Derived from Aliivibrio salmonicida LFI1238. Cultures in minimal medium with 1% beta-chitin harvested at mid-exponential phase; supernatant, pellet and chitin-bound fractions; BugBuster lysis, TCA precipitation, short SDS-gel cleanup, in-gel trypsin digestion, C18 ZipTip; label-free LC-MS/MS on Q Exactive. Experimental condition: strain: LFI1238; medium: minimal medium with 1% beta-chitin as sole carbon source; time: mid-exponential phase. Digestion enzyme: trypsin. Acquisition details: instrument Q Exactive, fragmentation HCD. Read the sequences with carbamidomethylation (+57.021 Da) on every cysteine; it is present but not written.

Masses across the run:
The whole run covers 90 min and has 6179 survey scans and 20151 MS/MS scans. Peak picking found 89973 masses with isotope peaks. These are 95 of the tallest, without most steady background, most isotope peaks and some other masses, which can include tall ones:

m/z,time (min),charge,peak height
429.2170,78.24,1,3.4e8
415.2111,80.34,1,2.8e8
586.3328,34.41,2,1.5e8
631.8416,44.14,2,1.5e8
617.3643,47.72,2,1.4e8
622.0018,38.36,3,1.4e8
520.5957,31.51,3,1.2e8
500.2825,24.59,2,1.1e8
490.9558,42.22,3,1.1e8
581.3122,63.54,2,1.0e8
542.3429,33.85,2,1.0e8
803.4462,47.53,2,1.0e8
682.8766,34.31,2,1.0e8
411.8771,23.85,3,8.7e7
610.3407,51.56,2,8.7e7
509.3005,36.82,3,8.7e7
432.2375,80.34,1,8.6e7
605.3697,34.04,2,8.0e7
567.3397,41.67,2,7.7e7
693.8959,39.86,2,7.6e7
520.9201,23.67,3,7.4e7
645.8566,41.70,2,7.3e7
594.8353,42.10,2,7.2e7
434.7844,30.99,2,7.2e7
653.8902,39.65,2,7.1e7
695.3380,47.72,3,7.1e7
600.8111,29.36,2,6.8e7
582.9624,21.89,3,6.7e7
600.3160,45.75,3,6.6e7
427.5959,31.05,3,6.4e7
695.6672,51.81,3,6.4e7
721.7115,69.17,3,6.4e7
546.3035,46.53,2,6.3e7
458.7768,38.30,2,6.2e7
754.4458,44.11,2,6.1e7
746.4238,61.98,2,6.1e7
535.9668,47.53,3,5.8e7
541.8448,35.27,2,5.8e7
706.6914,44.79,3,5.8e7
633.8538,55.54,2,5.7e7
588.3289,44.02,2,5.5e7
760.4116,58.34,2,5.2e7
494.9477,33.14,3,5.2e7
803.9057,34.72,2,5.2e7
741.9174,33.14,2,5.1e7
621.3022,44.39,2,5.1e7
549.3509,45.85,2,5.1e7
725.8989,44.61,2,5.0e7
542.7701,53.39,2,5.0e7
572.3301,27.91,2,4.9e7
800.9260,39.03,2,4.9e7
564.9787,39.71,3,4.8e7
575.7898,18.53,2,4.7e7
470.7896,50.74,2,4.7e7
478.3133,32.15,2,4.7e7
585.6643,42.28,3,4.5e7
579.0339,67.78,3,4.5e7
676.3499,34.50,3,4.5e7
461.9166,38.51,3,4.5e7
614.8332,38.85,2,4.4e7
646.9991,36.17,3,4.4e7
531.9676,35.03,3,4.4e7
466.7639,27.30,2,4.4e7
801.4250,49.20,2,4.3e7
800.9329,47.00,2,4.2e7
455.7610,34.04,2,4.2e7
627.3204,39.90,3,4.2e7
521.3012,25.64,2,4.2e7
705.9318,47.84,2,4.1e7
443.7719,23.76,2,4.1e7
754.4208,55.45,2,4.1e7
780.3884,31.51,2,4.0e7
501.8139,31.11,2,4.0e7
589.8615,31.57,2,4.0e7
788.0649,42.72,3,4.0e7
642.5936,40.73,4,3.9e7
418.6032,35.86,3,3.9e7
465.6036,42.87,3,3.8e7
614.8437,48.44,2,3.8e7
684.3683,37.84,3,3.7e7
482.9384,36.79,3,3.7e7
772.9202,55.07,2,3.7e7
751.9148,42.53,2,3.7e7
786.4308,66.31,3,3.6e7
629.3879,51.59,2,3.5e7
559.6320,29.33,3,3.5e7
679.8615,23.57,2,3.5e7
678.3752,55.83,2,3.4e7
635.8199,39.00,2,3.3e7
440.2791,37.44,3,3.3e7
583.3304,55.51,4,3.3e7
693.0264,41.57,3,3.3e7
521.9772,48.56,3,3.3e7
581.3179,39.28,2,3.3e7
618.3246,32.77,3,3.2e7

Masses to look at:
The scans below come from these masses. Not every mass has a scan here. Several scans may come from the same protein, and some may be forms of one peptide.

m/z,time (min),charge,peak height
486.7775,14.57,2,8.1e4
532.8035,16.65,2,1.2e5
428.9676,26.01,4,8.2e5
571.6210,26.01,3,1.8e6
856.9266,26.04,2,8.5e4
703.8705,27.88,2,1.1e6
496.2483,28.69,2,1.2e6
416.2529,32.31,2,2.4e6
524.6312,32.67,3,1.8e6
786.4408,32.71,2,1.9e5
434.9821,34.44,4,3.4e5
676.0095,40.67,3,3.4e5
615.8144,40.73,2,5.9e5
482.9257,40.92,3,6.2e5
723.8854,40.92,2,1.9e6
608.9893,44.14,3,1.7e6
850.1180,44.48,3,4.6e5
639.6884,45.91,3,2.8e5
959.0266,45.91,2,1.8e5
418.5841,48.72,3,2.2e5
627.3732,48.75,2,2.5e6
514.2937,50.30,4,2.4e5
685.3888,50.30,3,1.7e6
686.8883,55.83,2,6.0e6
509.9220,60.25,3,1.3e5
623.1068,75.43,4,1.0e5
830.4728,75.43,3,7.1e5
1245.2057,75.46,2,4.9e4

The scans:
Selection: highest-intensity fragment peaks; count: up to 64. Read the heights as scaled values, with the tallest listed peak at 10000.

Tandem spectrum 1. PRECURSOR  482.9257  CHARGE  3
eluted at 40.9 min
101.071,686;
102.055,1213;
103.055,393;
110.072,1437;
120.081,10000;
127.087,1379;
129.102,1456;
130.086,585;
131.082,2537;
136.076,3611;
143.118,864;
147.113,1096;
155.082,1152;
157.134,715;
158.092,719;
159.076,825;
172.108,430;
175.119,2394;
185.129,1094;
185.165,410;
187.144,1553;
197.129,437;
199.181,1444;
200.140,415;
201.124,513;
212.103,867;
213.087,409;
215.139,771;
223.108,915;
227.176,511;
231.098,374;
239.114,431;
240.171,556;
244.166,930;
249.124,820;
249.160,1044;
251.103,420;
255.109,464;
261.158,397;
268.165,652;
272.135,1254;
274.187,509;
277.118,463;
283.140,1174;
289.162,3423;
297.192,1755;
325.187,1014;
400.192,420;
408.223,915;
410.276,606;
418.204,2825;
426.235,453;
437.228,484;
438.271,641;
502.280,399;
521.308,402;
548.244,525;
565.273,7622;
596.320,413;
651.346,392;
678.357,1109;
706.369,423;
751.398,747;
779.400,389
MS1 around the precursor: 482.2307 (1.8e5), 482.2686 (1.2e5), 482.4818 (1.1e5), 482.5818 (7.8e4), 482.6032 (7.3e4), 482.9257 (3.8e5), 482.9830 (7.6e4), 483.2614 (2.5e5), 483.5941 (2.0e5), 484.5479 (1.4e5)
Hits: {"GPGIITETIFENR": "high, 99%"}
Source protein: UDP-N-acetylglucosamine 1-carboxyvinyltransferase (murA, B6EMB5)
Ions assigned: 102.055: imm(E), 120.081: imm(F), 127.087: a_2, 155.082: b_2, 158.092: y_1-NH3, 175.119: y_1, 187.144: int. IT-CO, 197.129: int. IT-H2O, 199.181: int. II-CO, 212.103: b_3, 213.087: int. TE-H2O, 215.139: int. IT, 227.176: int. II, 231.098: int. TE, 249.124: int. FE-CO, 261.158: int. IF, 268.165: int. PGI, 272.135: y_2-NH3, 277.118: int. FE, 283.140: y_4++, 289.162: y_2, 297.192: a_4, 325.187: b_4, 400.192: y_3-H2O, 410.276: a_5, 418.204: y_3, 438.271: b_5, 521.308: b_6-H2O, 548.244: y_4-NH3, 565.273: y_4, 678.357: y_5, 751.398: b_8-H2O, 779.400: y_6

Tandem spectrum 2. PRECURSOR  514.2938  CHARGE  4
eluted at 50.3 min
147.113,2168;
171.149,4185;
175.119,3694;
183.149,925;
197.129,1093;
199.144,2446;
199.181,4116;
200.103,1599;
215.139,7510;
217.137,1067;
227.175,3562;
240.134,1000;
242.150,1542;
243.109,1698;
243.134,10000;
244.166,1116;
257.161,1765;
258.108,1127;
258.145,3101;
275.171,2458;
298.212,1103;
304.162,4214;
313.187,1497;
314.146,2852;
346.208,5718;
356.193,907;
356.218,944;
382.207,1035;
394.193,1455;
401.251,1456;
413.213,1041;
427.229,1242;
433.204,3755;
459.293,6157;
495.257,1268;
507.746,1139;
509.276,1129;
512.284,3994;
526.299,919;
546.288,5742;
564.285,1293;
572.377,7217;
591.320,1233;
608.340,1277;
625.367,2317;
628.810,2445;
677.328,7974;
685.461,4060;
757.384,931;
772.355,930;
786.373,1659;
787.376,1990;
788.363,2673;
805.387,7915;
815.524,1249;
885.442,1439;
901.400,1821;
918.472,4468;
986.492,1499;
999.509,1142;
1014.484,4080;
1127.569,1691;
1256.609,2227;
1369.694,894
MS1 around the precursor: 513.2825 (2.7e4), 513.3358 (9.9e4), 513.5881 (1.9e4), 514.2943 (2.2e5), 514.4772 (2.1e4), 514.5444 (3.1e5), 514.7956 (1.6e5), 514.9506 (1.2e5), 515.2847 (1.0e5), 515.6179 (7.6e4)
Hits: {"IELDSGRVEQELILLAQK": "high, 99%"}
Source protein: Outer membrane protein (VSAL_I0208, B6EPJ0)
Ions assigned: 147.113: y_1, 215.139: a_2, 243.134: b_2, 257.161: y_2-H2O, 258.145: y_2-NH3, 275.171: y_2, 298.212: int. LLA, 313.187: int. LAQ, 346.208: y_3, 356.218: b_3, 427.229: b_8-NH3++, 459.293: y_4, 564.285: b_10++, 572.377: y_5, 628.810: b_11++, 685.461: y_6, 999.509: b_9, 1127.569: b_10, 1256.609: b_11, 1369.694: b_12
Likely co-fragmented peptide: VVANQIIQMLEER, 3+, precursor 514.95. Ions: 175.119: y_1, 199.144: b_2, 304.162: y_2, 433.204: y_3, 512.284: b_5, 546.288: y_4, 625.367: b_6, 677.328: y_5, 805.387: y_6, 918.472: y_7

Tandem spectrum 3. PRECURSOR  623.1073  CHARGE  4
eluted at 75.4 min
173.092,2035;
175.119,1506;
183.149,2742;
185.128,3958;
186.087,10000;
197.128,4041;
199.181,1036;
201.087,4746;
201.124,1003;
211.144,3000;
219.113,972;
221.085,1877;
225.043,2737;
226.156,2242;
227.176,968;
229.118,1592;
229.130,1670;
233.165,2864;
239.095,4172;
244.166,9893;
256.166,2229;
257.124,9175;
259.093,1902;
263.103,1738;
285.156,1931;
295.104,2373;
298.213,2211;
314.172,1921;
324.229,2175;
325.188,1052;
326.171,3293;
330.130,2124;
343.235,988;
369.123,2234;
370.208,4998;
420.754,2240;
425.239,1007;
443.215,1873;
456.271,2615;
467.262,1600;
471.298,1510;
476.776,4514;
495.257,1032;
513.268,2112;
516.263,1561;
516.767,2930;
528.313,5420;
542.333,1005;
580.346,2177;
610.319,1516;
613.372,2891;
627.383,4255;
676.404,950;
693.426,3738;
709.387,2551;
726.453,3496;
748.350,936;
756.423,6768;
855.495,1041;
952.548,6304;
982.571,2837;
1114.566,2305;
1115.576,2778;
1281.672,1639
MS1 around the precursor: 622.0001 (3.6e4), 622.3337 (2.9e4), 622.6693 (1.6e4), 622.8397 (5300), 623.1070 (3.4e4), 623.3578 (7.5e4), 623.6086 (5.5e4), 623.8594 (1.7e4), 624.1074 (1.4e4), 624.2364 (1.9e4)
Hits: {"NAALPILFAALLAEEPVEVANVPK": "high, 99%"}
Source protein: UDP-N-acetylglucosamine 1-carboxyvinyltransferase (murA, B6EMB5)
Ions assigned: 173.092: int. AE-CO, 183.149: int. LP-CO, 185.128: int. AL, 186.087: b_2, 197.128: int. PV, 199.181: int. IL-CO, 201.087: int. AE, 201.124: int. VE-CO, 211.144: int. LP, 219.113: int. FA, 226.156: y_2-H2O, 227.176: int. IL, 229.118: int. VE, 229.130: a_3, 244.166: y_2, 256.166: int. AAL, 257.124: b_3, 259.093: int. EE, 285.156: int. VAN, 298.213: int. ALL, 314.172: int. LAE, 324.229: int. LPI, 326.171: int. EPV, 330.130: int. AEE, 343.235: y_3, 370.208: b_4, 425.239: int. PVEV, 443.215: int. LAEE, 467.262: b_5, 471.298: int. PILF, 476.776: y_9++, 528.313: y_5, 542.333: int. PILFA, 580.346: b_6, 610.319: int. PVEVAN, 613.372: int. PILFAA, 627.383: y_6, 676.404: b_7-NH3, 693.426: b_7, 756.423: y_7, 855.495: y_8, 952.548: y_9, 982.571: b_10, 1281.672: y_12

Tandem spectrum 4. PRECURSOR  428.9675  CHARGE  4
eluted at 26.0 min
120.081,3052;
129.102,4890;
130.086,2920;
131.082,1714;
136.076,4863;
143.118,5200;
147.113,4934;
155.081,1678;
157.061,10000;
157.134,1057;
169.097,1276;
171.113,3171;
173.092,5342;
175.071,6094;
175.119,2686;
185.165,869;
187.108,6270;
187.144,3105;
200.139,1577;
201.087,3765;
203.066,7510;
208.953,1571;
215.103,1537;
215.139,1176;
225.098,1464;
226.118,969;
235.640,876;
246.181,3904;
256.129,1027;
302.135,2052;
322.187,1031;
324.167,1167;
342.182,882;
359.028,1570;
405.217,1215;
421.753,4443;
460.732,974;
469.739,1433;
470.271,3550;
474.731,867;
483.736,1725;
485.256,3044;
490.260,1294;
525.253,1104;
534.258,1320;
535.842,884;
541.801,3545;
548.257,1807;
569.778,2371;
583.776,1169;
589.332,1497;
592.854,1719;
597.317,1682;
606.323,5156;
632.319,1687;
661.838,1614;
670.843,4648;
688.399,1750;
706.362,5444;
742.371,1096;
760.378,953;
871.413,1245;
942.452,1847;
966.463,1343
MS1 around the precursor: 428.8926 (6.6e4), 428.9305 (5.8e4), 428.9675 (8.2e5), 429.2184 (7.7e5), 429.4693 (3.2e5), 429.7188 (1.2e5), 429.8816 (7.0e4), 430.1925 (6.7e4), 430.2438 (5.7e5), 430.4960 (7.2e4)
Hits: {"SDVAEELDRLDSHVK": "high, 99%"}
Source protein: Outer membrane protein (VSAL_I0208, B6EPJ0)
Ions assigned: 129.102: y_1-H2O, 130.086: y_1-NH3, 147.113: y_1, 175.071: a_2, 203.066: b_2, 235.640: y_4++, 246.181: y_2, 302.135: b_3, 324.167: int. SHV, 470.271: y_4, 485.256: y_8++, 541.801: y_9++, 597.317: y_10-H2O++, 606.323: y_10++, 661.838: y_11-H2O++, 670.843: y_11++, 706.362: y_12++

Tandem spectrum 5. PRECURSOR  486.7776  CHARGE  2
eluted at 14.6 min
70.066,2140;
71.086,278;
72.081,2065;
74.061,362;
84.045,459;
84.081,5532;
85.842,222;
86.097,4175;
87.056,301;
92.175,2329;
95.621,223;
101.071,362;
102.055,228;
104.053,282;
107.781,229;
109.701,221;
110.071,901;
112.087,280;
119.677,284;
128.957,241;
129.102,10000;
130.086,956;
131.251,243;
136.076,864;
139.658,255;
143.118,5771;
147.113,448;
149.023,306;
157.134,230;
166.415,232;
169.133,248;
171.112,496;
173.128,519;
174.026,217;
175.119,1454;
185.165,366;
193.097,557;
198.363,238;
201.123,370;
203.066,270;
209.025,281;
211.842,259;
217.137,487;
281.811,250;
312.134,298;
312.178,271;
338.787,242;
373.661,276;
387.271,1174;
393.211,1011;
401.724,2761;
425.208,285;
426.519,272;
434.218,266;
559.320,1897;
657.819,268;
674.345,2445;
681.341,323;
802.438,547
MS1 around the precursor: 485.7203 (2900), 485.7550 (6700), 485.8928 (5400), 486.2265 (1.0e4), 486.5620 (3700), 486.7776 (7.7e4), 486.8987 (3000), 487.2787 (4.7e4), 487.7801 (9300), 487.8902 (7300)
Hits: {"GIKDGDLVR": "high, 99%"}
Source protein: Trimethylamine-N-oxide reductase (torA, B6ES41)
Ions assigned: 72.081: imm(V), 84.081: imm(K-NH3), 86.097: imm(L/I), 112.087: imm(R-NH3), 143.118: a_2, 171.112: b_2, 175.119: y_1, 387.271: y_3, 393.211: y_7-NH3++, 401.724: y_7++, 559.320: y_5, 674.345: y_6, 802.438: y_7

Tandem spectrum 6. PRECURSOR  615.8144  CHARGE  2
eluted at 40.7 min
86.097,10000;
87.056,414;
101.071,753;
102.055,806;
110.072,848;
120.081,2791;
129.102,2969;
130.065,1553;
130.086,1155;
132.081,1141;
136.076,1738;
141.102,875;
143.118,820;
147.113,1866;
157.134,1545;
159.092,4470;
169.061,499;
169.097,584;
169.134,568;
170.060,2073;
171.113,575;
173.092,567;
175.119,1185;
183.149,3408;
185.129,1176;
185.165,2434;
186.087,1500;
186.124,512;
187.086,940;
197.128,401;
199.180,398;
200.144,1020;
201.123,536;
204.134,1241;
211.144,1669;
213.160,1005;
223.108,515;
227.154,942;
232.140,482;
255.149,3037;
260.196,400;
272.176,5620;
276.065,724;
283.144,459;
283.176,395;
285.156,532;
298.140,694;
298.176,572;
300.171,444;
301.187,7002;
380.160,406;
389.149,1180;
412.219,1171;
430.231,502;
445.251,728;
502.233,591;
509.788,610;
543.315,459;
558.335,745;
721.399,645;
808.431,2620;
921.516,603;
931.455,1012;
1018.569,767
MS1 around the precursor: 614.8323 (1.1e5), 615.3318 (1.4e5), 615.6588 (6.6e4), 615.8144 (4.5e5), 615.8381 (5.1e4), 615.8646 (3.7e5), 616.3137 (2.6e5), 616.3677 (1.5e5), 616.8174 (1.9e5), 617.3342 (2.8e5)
Hits: {"WIDCLLEPGK": "high, 99%"}
Source protein: Trimethylamine-N-oxide reductase (torA, B6ES41)
Ions assigned: 86.097: imm(L/I), 102.055: imm(E), 129.102: y_1-H2O, 130.086: y_1-NH3, 147.113: y_1, 159.092: imm(W), 186.124: y_2-H2O, 204.134: y_2, 272.176: a_2, 283.176: y_3-H2O, 300.171: b_2, 301.187: y_3, 389.149: int. IDC, 412.219: y_4-H2O, 430.231: y_4, 502.233: int. IDCL, 543.315: y_5, 931.455: y_8
Likely co-fragmented peptide: VLPLSYLAQAR, 2+, precursor 615.86. Ions: 175.119: y_1, 213.160: b_2, 445.251: y_4, 558.335: y_5, 721.399: y_6, 808.431: y_7, 921.516: y_8, 1018.569: y_9

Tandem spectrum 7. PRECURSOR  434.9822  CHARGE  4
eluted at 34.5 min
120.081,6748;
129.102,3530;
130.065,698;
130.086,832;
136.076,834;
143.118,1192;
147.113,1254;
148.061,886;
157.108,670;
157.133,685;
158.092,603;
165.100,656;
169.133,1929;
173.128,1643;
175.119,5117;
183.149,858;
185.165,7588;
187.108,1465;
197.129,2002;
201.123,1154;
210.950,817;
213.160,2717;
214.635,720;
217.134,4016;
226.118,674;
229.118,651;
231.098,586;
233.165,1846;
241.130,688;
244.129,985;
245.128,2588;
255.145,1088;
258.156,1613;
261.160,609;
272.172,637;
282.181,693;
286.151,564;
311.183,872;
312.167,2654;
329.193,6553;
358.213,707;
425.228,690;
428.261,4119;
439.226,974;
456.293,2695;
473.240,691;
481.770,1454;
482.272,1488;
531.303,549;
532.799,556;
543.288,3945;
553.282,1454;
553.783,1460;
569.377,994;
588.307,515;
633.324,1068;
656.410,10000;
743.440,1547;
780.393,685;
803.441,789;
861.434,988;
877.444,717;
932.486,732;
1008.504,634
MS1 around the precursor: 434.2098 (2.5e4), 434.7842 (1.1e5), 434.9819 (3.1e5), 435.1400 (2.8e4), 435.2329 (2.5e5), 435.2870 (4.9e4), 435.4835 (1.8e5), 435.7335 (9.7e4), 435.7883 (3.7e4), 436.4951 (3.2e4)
Hits: {"KESITTTVTVSGNGNTK": "low, 45%"}
Source protein: Cytoplasmic protein (VSAL_I0109, B6EP68), if the peptide is right
Ions assigned: 129.102: y_1-H2O, 130.086: y_1-NH3, 147.113: y_1, 439.226: y_9++, 877.444: y_9

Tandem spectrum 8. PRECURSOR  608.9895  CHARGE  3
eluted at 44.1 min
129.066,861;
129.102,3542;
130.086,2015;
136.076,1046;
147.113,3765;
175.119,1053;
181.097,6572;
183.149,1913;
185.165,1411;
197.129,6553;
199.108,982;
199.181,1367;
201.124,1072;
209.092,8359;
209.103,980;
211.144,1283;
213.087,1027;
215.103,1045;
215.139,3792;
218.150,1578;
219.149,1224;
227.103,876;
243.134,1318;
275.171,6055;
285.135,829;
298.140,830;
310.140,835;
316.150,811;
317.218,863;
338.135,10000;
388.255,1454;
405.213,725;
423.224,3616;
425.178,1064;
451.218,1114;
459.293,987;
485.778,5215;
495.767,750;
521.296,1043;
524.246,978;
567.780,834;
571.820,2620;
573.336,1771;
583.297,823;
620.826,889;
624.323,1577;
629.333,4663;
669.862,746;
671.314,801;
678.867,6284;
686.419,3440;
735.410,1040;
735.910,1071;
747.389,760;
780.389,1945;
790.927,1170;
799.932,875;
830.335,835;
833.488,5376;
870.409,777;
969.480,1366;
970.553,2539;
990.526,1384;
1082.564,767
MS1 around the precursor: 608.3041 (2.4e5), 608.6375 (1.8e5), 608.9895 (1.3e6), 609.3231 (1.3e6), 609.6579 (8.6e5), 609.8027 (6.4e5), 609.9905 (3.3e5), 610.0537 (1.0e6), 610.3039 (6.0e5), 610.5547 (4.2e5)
Hits: {"EPEIVDTAHFLNAIGAK": "high, 99%"}
Source protein: UDP-N-acetylglucosamine 1-carboxyvinyltransferase (murA, B6EMB5)
Ions assigned: 129.066: int. GA, 129.102: y_1-H2O, 130.086: y_1-NH3, 147.113: y_1, 199.108: a_2, 201.124: y_2-NH3, 209.092: b_2-H2O, 209.103: int. AH, 215.103: int. VD, 215.139: int. EI-CO, 218.150: y_2, 227.103: b_2, 243.134: int. EI, 275.171: y_3, 285.135: int. HF, 298.140: int. VDT-H2O, 316.150: int. VDT, 338.135: b_3-H2O, 388.255: y_4, 425.178: int. DTAH, 451.218: b_4-H2O, 459.293: y_5, 485.778: y_9++, 521.296: y_10++, 571.820: y_11++, 573.336: y_6, 620.826: y_12-NH3++, 629.333: y_12++, 669.862: y_13-H2O++, 678.867: y_13++, 686.419: y_7, 735.410: y_14++, 735.910: y_14++ isotope, 790.927: y_15-H2O++, 799.932: y_15++, 833.488: y_8, 970.553: y_9

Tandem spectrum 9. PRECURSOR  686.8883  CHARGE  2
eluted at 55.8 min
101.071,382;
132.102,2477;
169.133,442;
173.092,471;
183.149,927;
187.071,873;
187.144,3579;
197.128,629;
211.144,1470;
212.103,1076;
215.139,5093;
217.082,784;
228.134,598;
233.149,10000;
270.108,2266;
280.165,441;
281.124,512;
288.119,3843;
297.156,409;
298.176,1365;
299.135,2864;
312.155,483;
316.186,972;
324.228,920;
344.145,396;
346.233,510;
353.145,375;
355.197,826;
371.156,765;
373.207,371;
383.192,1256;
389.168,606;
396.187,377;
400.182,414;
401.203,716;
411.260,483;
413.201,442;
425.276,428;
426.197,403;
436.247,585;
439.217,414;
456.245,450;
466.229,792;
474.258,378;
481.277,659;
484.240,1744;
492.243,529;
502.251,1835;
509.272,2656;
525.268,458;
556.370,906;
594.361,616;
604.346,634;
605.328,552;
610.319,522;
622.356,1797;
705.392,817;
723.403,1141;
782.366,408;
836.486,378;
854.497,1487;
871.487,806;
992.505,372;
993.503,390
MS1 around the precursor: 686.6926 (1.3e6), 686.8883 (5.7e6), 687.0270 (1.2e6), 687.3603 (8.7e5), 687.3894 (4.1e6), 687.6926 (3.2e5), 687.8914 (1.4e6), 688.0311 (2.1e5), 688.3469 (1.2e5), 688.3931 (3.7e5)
Hits: {"LPLTVSDSNVLSK": "fairly high, 90%"}
Source protein: N-acetylmuramoyl-L-alanine amidase (amiB, B6EMR0)
Ions assigned: 183.149: a_2, 211.144: b_2, 324.228: b_3, 425.276: b_4, 525.268: y_10++

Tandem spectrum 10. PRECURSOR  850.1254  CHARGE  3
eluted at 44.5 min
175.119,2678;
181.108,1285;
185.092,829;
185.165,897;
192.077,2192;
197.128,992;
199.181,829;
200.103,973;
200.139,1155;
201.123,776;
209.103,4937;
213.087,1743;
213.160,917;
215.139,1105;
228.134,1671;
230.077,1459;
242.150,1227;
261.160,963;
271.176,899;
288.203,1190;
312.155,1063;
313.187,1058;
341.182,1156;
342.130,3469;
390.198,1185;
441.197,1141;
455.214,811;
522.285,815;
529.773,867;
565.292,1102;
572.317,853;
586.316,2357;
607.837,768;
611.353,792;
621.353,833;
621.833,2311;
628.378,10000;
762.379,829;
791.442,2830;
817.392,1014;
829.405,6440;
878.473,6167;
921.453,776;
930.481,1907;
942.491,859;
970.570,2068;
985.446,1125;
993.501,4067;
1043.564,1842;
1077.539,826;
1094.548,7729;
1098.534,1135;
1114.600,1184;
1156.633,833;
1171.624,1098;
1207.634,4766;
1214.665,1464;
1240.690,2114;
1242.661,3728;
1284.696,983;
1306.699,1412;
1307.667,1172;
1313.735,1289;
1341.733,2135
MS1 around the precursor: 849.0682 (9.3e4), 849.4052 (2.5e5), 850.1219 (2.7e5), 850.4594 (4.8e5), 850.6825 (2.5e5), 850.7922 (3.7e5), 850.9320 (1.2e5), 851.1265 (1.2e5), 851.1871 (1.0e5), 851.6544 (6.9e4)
Hits: {"VFNDRGQLLAGAVLTDSYPSGVIR": "high, 99%"}
Source protein: Trimethylamine-N-oxide reductase (torA, B6ES41)
Ions assigned: 175.119: y_1, 185.092: int. PS, 185.165: int. VL-CO, 197.128: int. LT-H2O, 200.103: int. AGA, 213.160: int. VL, 215.139: int. LT, 228.134: int. GAV, 230.077: int. ND, 242.150: int. QL, 271.176: y_2-NH3, 288.203: y_2, 313.187: int. LAGA, 341.182: int. PSGV, 522.285: b_9++, 586.316: b_11++, 611.353: y_6-NH3, 621.833: b_12++, 628.378: y_6, 791.442: y_7, 817.392: b_7, 878.473: y_8, 930.481: b_8, 993.501: y_9, 1043.564: b_9, 1094.548: y_10, 1114.600: b_10, 1171.624: b_11, 1207.634: y_11, 1214.665: a_12, 1242.661: b_12, 1306.699: y_12, 1313.735: a_13, 1341.733: b_13
Likely co-fragmented peptide: AHPDVELYTAAIDEKLNDKGYIIPGLGDAGDK, 4+, precursor 850.43. Ions: 209.103: b_2, 390.198: y_4, 762.379: b_7, 829.405: y_9, 942.491: y_10

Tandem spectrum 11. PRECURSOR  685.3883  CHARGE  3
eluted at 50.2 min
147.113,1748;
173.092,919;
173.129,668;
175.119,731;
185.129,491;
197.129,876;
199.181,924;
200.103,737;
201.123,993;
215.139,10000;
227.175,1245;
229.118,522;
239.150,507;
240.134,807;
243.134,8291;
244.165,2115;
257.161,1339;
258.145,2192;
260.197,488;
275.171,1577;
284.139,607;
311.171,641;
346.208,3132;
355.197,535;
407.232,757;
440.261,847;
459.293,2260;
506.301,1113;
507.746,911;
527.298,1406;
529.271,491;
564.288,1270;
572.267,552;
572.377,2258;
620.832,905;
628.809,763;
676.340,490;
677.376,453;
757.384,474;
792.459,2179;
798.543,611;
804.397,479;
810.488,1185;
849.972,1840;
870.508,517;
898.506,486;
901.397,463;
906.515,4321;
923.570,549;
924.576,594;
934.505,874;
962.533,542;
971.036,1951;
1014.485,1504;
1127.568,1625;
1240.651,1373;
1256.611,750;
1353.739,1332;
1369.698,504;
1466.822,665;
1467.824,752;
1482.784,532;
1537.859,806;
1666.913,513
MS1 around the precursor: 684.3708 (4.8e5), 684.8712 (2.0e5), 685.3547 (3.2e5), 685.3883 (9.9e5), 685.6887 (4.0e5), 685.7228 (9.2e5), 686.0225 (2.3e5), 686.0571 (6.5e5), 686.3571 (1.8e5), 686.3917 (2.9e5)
The same neutral mass as scan 2, in a different charge state and at about the same time. Recurring here: that scan's b_11, b_11++, b_12, y_1, y_2, y_3, y_4 and y_5.
Hits: {"IELDSGRVEQELILLAQK": "high, 99%"}
Source protein: Outer membrane protein (VSAL_I0208, B6EPJ0)
Ions assigned: 147.113: y_1, 185.129: int. LA, 199.181: int. LI-CO, 200.103: int. AQ, 201.123: int. LD-CO, 215.139: a_2, 227.175: int. LI, 229.118: int. LD, 243.134: b_2, 257.161: y_2-H2O, 258.145: y_2-NH3, 275.171: y_2, 346.208: y_3, 459.293: y_4, 564.288: b_10++, 572.377: y_5, 628.809: b_11++, 676.340: b_12-H2O++, 792.459: y_14++, 798.543: y_7, 849.972: y_15++, 906.515: y_16++, 971.036: y_17++, 1127.568: b_10, 1256.611: b_11, 1369.698: b_12, 1482.784: b_13

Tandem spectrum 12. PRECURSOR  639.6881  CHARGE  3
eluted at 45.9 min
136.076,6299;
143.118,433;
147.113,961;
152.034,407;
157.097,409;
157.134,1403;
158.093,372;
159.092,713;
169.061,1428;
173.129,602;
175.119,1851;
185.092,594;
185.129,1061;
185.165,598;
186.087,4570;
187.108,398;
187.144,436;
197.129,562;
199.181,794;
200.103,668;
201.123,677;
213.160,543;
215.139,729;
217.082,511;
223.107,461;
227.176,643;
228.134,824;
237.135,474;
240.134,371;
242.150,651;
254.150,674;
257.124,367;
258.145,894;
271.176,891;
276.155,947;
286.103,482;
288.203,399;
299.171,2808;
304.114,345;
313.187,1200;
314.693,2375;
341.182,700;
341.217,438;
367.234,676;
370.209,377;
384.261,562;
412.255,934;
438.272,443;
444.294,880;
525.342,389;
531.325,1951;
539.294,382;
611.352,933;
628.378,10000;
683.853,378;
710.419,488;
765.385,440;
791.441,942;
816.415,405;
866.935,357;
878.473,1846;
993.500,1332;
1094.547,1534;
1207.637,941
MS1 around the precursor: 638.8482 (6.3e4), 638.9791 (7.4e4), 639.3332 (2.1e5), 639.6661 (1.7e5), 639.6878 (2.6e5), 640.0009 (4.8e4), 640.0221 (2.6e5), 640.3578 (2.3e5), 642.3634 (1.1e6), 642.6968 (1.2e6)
Compared with scan 10, the neutral mass is about 631.31 Da lighter. Recurring here: that scan's y_1, y_2, y_6, y_7, y_8, y_9, y_10 and y_11. Moved by the same mass: that scan's b_8 to 299.171 (b_3 here), b_9 to 412.255 (b_4 here), b_12 to 611.352 (b_7 here), b_13 to 710.419 (b_8 here).
Hits: {"GQLLAGAVLTDSYPSGVIR": "high, 99%"}
Source protein: Trimethylamine-N-oxide reductase (torA, B6ES41)
Ions assigned: 136.076: imm(Y), 157.097: int. GV, 157.134: int. LA-CO, 158.093: a_2, 169.061: b_2-NH3, 175.119: y_1, 185.092: int. PS, 185.129: int. LA, 185.165: int. VL-CO, 186.087: b_2, 187.144: int. LT-CO, 197.129: int. LT-H2O, 199.181: int. LL-CO, 200.103: int. AGA, 213.160: int. VL, 215.139: int. LT, 217.082: int. TD, 227.176: int. LL, 228.134: int. GAV, 242.150: int. QL, 271.176: a_3, 286.103: int. TDS-H2O, 288.203: y_2, 299.171: b_3, 304.114: int. TDS, 313.187: int. LAGA, 314.693: y_6++, 341.182: int. PSGV, 341.217: int. GAVL, 384.261: a_4, 412.255: b_4, 444.294: y_4, 531.325: y_5, 611.352: b_7, 628.378: y_6, 710.419: b_8, 791.441: y_7, 878.473: y_8, 993.500: y_9, 1094.547: y_10, 1207.637: y_11

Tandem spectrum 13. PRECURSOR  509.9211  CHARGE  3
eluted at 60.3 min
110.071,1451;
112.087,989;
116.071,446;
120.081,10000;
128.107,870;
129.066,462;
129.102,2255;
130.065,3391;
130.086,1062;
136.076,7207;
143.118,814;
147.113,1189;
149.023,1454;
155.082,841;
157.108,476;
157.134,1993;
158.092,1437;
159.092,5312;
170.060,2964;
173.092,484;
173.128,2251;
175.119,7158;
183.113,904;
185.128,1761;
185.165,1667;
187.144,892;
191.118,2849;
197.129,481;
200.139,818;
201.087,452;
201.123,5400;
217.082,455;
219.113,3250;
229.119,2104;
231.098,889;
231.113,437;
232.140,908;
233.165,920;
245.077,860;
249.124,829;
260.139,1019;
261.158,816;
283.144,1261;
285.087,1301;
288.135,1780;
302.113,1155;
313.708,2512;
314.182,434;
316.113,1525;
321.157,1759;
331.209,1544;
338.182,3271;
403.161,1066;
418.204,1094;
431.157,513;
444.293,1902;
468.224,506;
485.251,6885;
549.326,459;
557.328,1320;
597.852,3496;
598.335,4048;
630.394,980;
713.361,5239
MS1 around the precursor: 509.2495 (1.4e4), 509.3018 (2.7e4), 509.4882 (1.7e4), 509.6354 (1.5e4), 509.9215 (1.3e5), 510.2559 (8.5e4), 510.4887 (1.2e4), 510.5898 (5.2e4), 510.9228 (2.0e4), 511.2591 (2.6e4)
Hits: {"VTWDEALDLFYR": "high, 99%"}
Source protein: Trimethylamine-N-oxide reductase (torA, B6ES41)
Ions assigned: 112.087: imm(R-NH3), 120.081: imm(F), 136.076: imm(Y), 157.108: y_1-H2O, 157.134: int. AL-CO, 158.092: y_1-NH3, 159.092: imm(W), 173.092: int. EA-CO, 173.128: a_2, 175.119: y_1, 183.113: b_2-H2O, 185.128: int. AL, 201.087: int. EA, 201.123: b_2, 217.082: int. DE-CO, 229.119: int. LD, 233.165: int. LF-CO, 245.077: int. DE, 260.139: int. TW-CO, 261.158: int. LF, 288.135: int. TW, 302.113: int. WD, 316.113: int. DEA, 321.157: y_2-NH3, 338.182: y_2, 403.161: int. TWD, 431.157: int. WDE, 468.224: y_3-NH3, 485.251: y_3, 598.335: y_4, 713.361: y_5

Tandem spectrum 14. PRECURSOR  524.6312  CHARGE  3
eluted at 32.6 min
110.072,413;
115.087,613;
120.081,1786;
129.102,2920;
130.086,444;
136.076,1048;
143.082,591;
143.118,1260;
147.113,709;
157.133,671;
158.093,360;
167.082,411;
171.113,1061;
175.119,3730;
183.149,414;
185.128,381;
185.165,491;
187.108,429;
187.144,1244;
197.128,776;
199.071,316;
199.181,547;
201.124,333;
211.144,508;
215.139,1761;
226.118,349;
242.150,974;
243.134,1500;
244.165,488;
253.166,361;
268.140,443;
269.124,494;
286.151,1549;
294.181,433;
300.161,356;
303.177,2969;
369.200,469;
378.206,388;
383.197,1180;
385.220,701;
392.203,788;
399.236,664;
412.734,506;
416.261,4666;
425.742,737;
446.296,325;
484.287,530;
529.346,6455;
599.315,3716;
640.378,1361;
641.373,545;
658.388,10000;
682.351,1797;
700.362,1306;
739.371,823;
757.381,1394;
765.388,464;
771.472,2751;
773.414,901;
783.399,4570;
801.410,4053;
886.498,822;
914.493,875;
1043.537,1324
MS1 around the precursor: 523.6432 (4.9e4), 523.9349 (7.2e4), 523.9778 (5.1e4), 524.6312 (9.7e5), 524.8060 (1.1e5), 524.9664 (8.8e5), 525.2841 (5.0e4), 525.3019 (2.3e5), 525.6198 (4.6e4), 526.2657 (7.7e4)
Hits: {"LRDVDTTIELLQR": "high, 99%"}
Source protein: UDP-N-acetylglucosamine 1-carboxyvinyltransferase (murA, B6EMB5)
Ions assigned: 158.093: y_1-NH3, 175.119: y_1, 187.144: int. TI-CO, 197.128: int. TI-H2O, 215.139: int. TI, 242.150: int. LQ, 243.134: int. IE, 253.166: b_2-NH3, 286.151: y_2-NH3, 300.161: b_5++, 303.177: y_2, 385.220: b_3, 392.203: b_7-H2O++, 399.236: y_3-NH3, 416.261: y_3, 484.287: b_4, 529.346: y_4, 599.315: b_5, 640.378: y_5-H2O, 658.388: y_5, 682.351: b_6-H2O, 700.362: b_6, 771.472: y_6, 773.414: a_7, 783.399: b_7-H2O, 801.410: b_7, 886.498: a_8, 914.493: b_8, 1043.537: b_9

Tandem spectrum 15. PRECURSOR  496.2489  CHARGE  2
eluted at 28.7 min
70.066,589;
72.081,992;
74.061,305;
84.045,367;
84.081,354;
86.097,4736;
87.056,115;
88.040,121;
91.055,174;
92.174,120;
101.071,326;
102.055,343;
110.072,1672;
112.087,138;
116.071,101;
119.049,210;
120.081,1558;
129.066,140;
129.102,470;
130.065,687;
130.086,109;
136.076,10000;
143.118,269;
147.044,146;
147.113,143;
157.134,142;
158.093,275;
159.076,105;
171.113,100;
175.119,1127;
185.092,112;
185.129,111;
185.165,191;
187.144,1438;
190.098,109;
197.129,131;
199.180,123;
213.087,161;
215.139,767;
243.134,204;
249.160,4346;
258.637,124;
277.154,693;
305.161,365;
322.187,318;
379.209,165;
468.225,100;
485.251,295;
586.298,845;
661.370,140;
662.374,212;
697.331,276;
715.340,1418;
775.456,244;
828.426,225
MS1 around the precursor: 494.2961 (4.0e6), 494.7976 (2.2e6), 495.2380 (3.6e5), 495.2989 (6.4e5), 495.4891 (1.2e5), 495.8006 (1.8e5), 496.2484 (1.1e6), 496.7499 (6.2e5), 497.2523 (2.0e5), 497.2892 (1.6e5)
Hits: {"YLETYFR": "high, 99%"}
Source protein: Outer membrane protein (VSAL_I0208, B6EPJ0)
Ions assigned: 74.061: imm(T), 84.045: imm(E-H2O), 86.097: imm(L/I), 102.055: imm(E), 112.087: imm(R-NH3), 120.081: imm(F), 136.076: imm(Y), 158.093: y_1-NH3, 175.119: y_1, 215.139: int. LE-CO, 243.134: int. LE, 249.160: a_2, 277.154: b_2, 305.161: y_2-NH3, 322.187: y_2, 468.225: y_3-NH3, 485.251: y_3, 586.298: y_4, 697.331: y_5-H2O, 715.340: y_5, 828.426: y_6

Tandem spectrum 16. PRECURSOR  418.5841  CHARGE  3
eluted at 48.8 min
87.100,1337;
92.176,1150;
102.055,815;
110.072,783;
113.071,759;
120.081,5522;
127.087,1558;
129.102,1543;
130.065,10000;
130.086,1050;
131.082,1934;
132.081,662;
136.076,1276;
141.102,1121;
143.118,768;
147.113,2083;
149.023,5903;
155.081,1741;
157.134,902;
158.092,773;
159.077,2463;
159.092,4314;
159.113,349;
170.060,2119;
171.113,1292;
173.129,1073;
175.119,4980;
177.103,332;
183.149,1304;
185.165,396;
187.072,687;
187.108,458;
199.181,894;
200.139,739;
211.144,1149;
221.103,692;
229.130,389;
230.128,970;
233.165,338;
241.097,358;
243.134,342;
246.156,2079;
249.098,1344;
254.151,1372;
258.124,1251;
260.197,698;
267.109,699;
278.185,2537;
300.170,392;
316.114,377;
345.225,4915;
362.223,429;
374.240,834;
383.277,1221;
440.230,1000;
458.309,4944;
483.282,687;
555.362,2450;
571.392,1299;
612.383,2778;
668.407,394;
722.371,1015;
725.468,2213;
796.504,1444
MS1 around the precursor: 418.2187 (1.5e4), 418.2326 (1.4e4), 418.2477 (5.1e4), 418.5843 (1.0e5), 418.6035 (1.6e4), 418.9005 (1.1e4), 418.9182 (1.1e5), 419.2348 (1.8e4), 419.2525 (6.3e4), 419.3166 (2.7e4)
Hits: {"ASIWALGPLVAR": "high, 99%"}
Source protein: UDP-N-acetylglucosamine 1-carboxyvinyltransferase (murA, B6EMB5)
Ions assigned: 131.082: a_2, 158.092: y_1-NH3, 159.077: b_2, 159.092: imm(W), 175.119: y_1, 229.130: y_2-NH3, 246.156: y_2, 254.151: b_3-H2O, 278.185: y_5++, 345.225: y_3, 440.230: b_4-H2O, 458.309: y_4, 483.282: y_9-NH3++, 555.362: y_5, 612.383: y_6, 725.468: y_7, 796.504: y_8

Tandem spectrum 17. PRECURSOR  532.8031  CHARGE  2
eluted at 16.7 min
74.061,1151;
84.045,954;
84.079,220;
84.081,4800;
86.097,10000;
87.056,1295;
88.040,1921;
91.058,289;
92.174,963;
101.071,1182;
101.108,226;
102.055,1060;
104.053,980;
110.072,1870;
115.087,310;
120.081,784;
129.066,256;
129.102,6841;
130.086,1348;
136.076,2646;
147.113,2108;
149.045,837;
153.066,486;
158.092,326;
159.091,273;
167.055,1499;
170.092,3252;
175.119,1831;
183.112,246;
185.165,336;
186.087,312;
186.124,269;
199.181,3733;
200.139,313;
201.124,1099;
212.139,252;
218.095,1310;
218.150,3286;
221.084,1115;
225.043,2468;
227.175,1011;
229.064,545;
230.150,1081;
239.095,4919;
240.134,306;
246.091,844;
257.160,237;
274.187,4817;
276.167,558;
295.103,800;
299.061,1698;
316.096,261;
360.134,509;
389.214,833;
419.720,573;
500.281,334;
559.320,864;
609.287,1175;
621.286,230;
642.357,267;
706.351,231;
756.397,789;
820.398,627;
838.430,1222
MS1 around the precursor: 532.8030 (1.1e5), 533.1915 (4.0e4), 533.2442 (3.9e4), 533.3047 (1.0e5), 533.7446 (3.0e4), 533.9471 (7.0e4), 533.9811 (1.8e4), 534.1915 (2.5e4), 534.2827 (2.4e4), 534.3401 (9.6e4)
Hits: {"LLTKFEDAK": "high, 99%"}
Source protein: Outer membrane protein (VSAL_I0208, B6EPJ0)
Ions assigned: 74.061: imm(T), 84.045: imm(E-H2O), 84.081: imm(K-NH3), 86.097: imm(L/I), 88.040: imm(D), 101.108: imm(K), 102.055: imm(E), 120.081: imm(F), 129.102: y_1-H2O, 130.086: y_1-NH3, 147.113: y_1, 199.181: a_2, 200.139: y_2-H2O, 201.124: y_2-NH3, 218.150: y_2, 227.175: b_2, 419.720: y_7++, 609.287: y_5, 838.430: y_7
Likely co-fragmented peptide: NMNM(ox)GIDVR, 2+, precursor 533.24. Ions: 175.119: y_1, 246.091: b_2, 274.187: y_2, 360.134: b_3, 389.214: y_3, 559.320: y_5, 706.351: y_6, 820.398: y_7

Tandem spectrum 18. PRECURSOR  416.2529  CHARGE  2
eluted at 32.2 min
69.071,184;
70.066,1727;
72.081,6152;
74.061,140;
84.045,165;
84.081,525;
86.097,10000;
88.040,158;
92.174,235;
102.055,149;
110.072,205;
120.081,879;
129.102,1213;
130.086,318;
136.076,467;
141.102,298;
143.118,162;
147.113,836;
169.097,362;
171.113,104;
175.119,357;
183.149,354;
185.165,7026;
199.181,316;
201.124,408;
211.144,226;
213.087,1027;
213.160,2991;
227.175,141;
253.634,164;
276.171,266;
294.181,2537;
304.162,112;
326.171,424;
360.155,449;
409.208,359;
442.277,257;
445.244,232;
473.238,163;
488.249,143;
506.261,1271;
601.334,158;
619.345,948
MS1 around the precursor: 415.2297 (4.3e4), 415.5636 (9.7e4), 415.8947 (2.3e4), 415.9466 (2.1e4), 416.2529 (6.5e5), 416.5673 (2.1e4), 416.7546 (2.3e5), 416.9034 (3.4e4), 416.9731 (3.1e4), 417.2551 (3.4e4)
Hits: {"VILPDFK": "high, 99%"}
Source protein: Trimethylamine-N-oxide reductase (torA, B6ES41)
Ions assigned: 70.066: imm(P), 72.081: imm(V), 84.081: imm(K-NH3), 86.097: imm(L/I), 88.040: imm(D), 120.081: imm(F), 129.102: y_1-H2O, 130.086: y_1-NH3, 147.113: y_1, 183.149: int. LP-CO, 185.165: a_2, 199.181: int. IL-CO, 211.144: int. LP, 213.087: int. PD, 213.160: b_2, 227.175: int. IL, 253.634: y_4++, 276.171: y_2-H2O, 294.181: y_2, 326.171: int. LPD, 360.155: int. PDF, 409.208: y_3, 473.238: int. LPDF, 488.249: y_4-H2O, 506.261: y_4, 601.334: y_5-H2O, 619.345: y_5

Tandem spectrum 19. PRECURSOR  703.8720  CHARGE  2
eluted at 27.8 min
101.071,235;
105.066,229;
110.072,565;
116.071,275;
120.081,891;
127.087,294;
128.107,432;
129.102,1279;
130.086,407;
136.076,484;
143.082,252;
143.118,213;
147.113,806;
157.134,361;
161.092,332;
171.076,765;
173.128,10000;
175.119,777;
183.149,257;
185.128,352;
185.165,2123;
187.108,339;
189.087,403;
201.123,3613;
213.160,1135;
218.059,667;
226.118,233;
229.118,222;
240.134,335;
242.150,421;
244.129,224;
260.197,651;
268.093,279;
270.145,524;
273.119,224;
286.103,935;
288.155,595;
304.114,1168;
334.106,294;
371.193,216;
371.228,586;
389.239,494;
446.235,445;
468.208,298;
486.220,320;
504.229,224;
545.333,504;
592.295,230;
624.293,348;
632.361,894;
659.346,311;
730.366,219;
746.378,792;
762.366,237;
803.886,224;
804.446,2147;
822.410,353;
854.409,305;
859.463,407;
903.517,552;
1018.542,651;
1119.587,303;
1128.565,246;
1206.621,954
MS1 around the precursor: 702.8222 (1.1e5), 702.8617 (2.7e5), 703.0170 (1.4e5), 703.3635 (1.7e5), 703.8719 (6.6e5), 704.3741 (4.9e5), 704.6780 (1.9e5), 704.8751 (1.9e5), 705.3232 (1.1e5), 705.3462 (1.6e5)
Hits: {"SISTDVTASGVELK": "high, 99%"}
Source protein: Outer membrane protein (VSAL_I0208, B6EPJ0)
Ions assigned: 129.102: y_1-H2O, 130.086: y_1-NH3, 147.113: y_1, 161.092: int. ST-CO, 171.076: int. ST-H2O, 173.128: a_2, 189.087: int. ST, 201.123: b_2, 226.118: int. SGV-H2O, 229.118: int. VE, 244.129: int. SGV, 260.197: y_2, 270.145: b_3-H2O, 286.103: int. STD-H2O, 288.155: b_3, 304.114: int. STD, 371.193: b_4-H2O, 371.228: y_3-H2O, 389.239: y_3, 486.220: b_5-H2O, 504.229: b_5, 545.333: y_5, 632.361: y_6, 804.446: y_8, 903.517: y_9, 1018.542: y_10, 1119.587: y_11, 1206.621: y_12
Likely co-fragmented peptide: VIADM(ox)LSNVGVDR, 2+, precursor 702.86. Ions: 175.119: y_1, 213.160: b_2, 446.235: y_4, 659.346: b_6, 746.378: b_7, 859.463: y_8

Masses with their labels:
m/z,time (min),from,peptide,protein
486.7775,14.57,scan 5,GIKDGDLVR,torA
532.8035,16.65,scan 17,LLTKFEDAK,Outer membrane protein (B6EPJ0)
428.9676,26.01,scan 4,SDVAEELDRLDSHVK,Outer membrane protein (B6EPJ0)
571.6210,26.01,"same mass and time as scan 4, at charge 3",SDVAEELDRLDSHVK,Outer membrane protein (B6EPJ0)
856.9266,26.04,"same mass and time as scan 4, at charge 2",SDVAEELDRLDSHVK,Outer membrane protein (B6EPJ0)
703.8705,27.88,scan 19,SISTDVTASGVELK,Outer membrane protein (B6EPJ0)
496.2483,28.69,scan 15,YLETYFR,Outer membrane protein (B6EPJ0)
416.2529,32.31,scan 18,VILPDFK,torA
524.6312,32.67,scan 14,LRDVDTTIELLQR,murA
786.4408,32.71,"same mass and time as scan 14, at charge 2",LRDVDTTIELLQR,murA
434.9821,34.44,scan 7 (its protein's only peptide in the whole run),KESITTTVTVSGNGNTK (only a guess),"Cytoplasmic protein (B6EP68), if the peptide is right (rests on one peptide)"
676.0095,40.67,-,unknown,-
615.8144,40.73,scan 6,WIDCLLEPGK,torA
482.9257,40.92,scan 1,GPGIITETIFENR,murA
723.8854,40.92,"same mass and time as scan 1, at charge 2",GPGIITETIFENR,murA
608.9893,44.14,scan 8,EPEIVDTAHFLNAIGAK,murA
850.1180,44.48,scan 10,VFNDRGQLLAGAVLTDSYPSGVIR,torA
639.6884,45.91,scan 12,GQLLAGAVLTDSYPSGVIR,torA
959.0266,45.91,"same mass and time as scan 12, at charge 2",GQLLAGAVLTDSYPSGVIR,torA
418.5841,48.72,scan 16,ASIWALGPLVAR,murA
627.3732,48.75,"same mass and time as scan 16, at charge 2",ASIWALGPLVAR,murA
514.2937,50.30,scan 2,IELDSGRVEQELILLAQK,Outer membrane protein (B6EPJ0)
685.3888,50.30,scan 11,IELDSGRVEQELILLAQK,Outer membrane protein (B6EPJ0)
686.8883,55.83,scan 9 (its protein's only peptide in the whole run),LPLTVSDSNVLSK,amiB (rests on one peptide)
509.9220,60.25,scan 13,VTWDEALDLFYR,torA
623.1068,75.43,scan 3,NAALPILFAALLAEEPVEVANVPK,murA
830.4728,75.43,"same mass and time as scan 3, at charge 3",NAALPILFAALLAEEPVEVANVPK,murA
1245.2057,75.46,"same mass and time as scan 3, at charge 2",NAALPILFAALLAEEPVEVANVPK,murA

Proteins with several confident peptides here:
- Scans 1, 3, 8, 14 and 16: 5 peptides of UDP-N-acetylglucosamine 1-carboxyvinyltransferase (murA, B6EMB5). These scans cover residues 24-60, 93-104, 189-205 and 320-332 of its 422 residues.
- Scans 2, 4, 11, 15, 17 and 19: 5 peptides of Outer membrane protein (VSAL_I0208, B6EPJ0). These scans cover residues 31-37, 185-226 and 260-273 of its 287 residues.
- Scans 5, 6, 10, 12, 13 and 18: 6 peptides of Trimethylamine-N-oxide reductase (torA, B6ES41). These scans cover residues 116-127, 442-451, 460-466 and 720-752 of its 820 residues.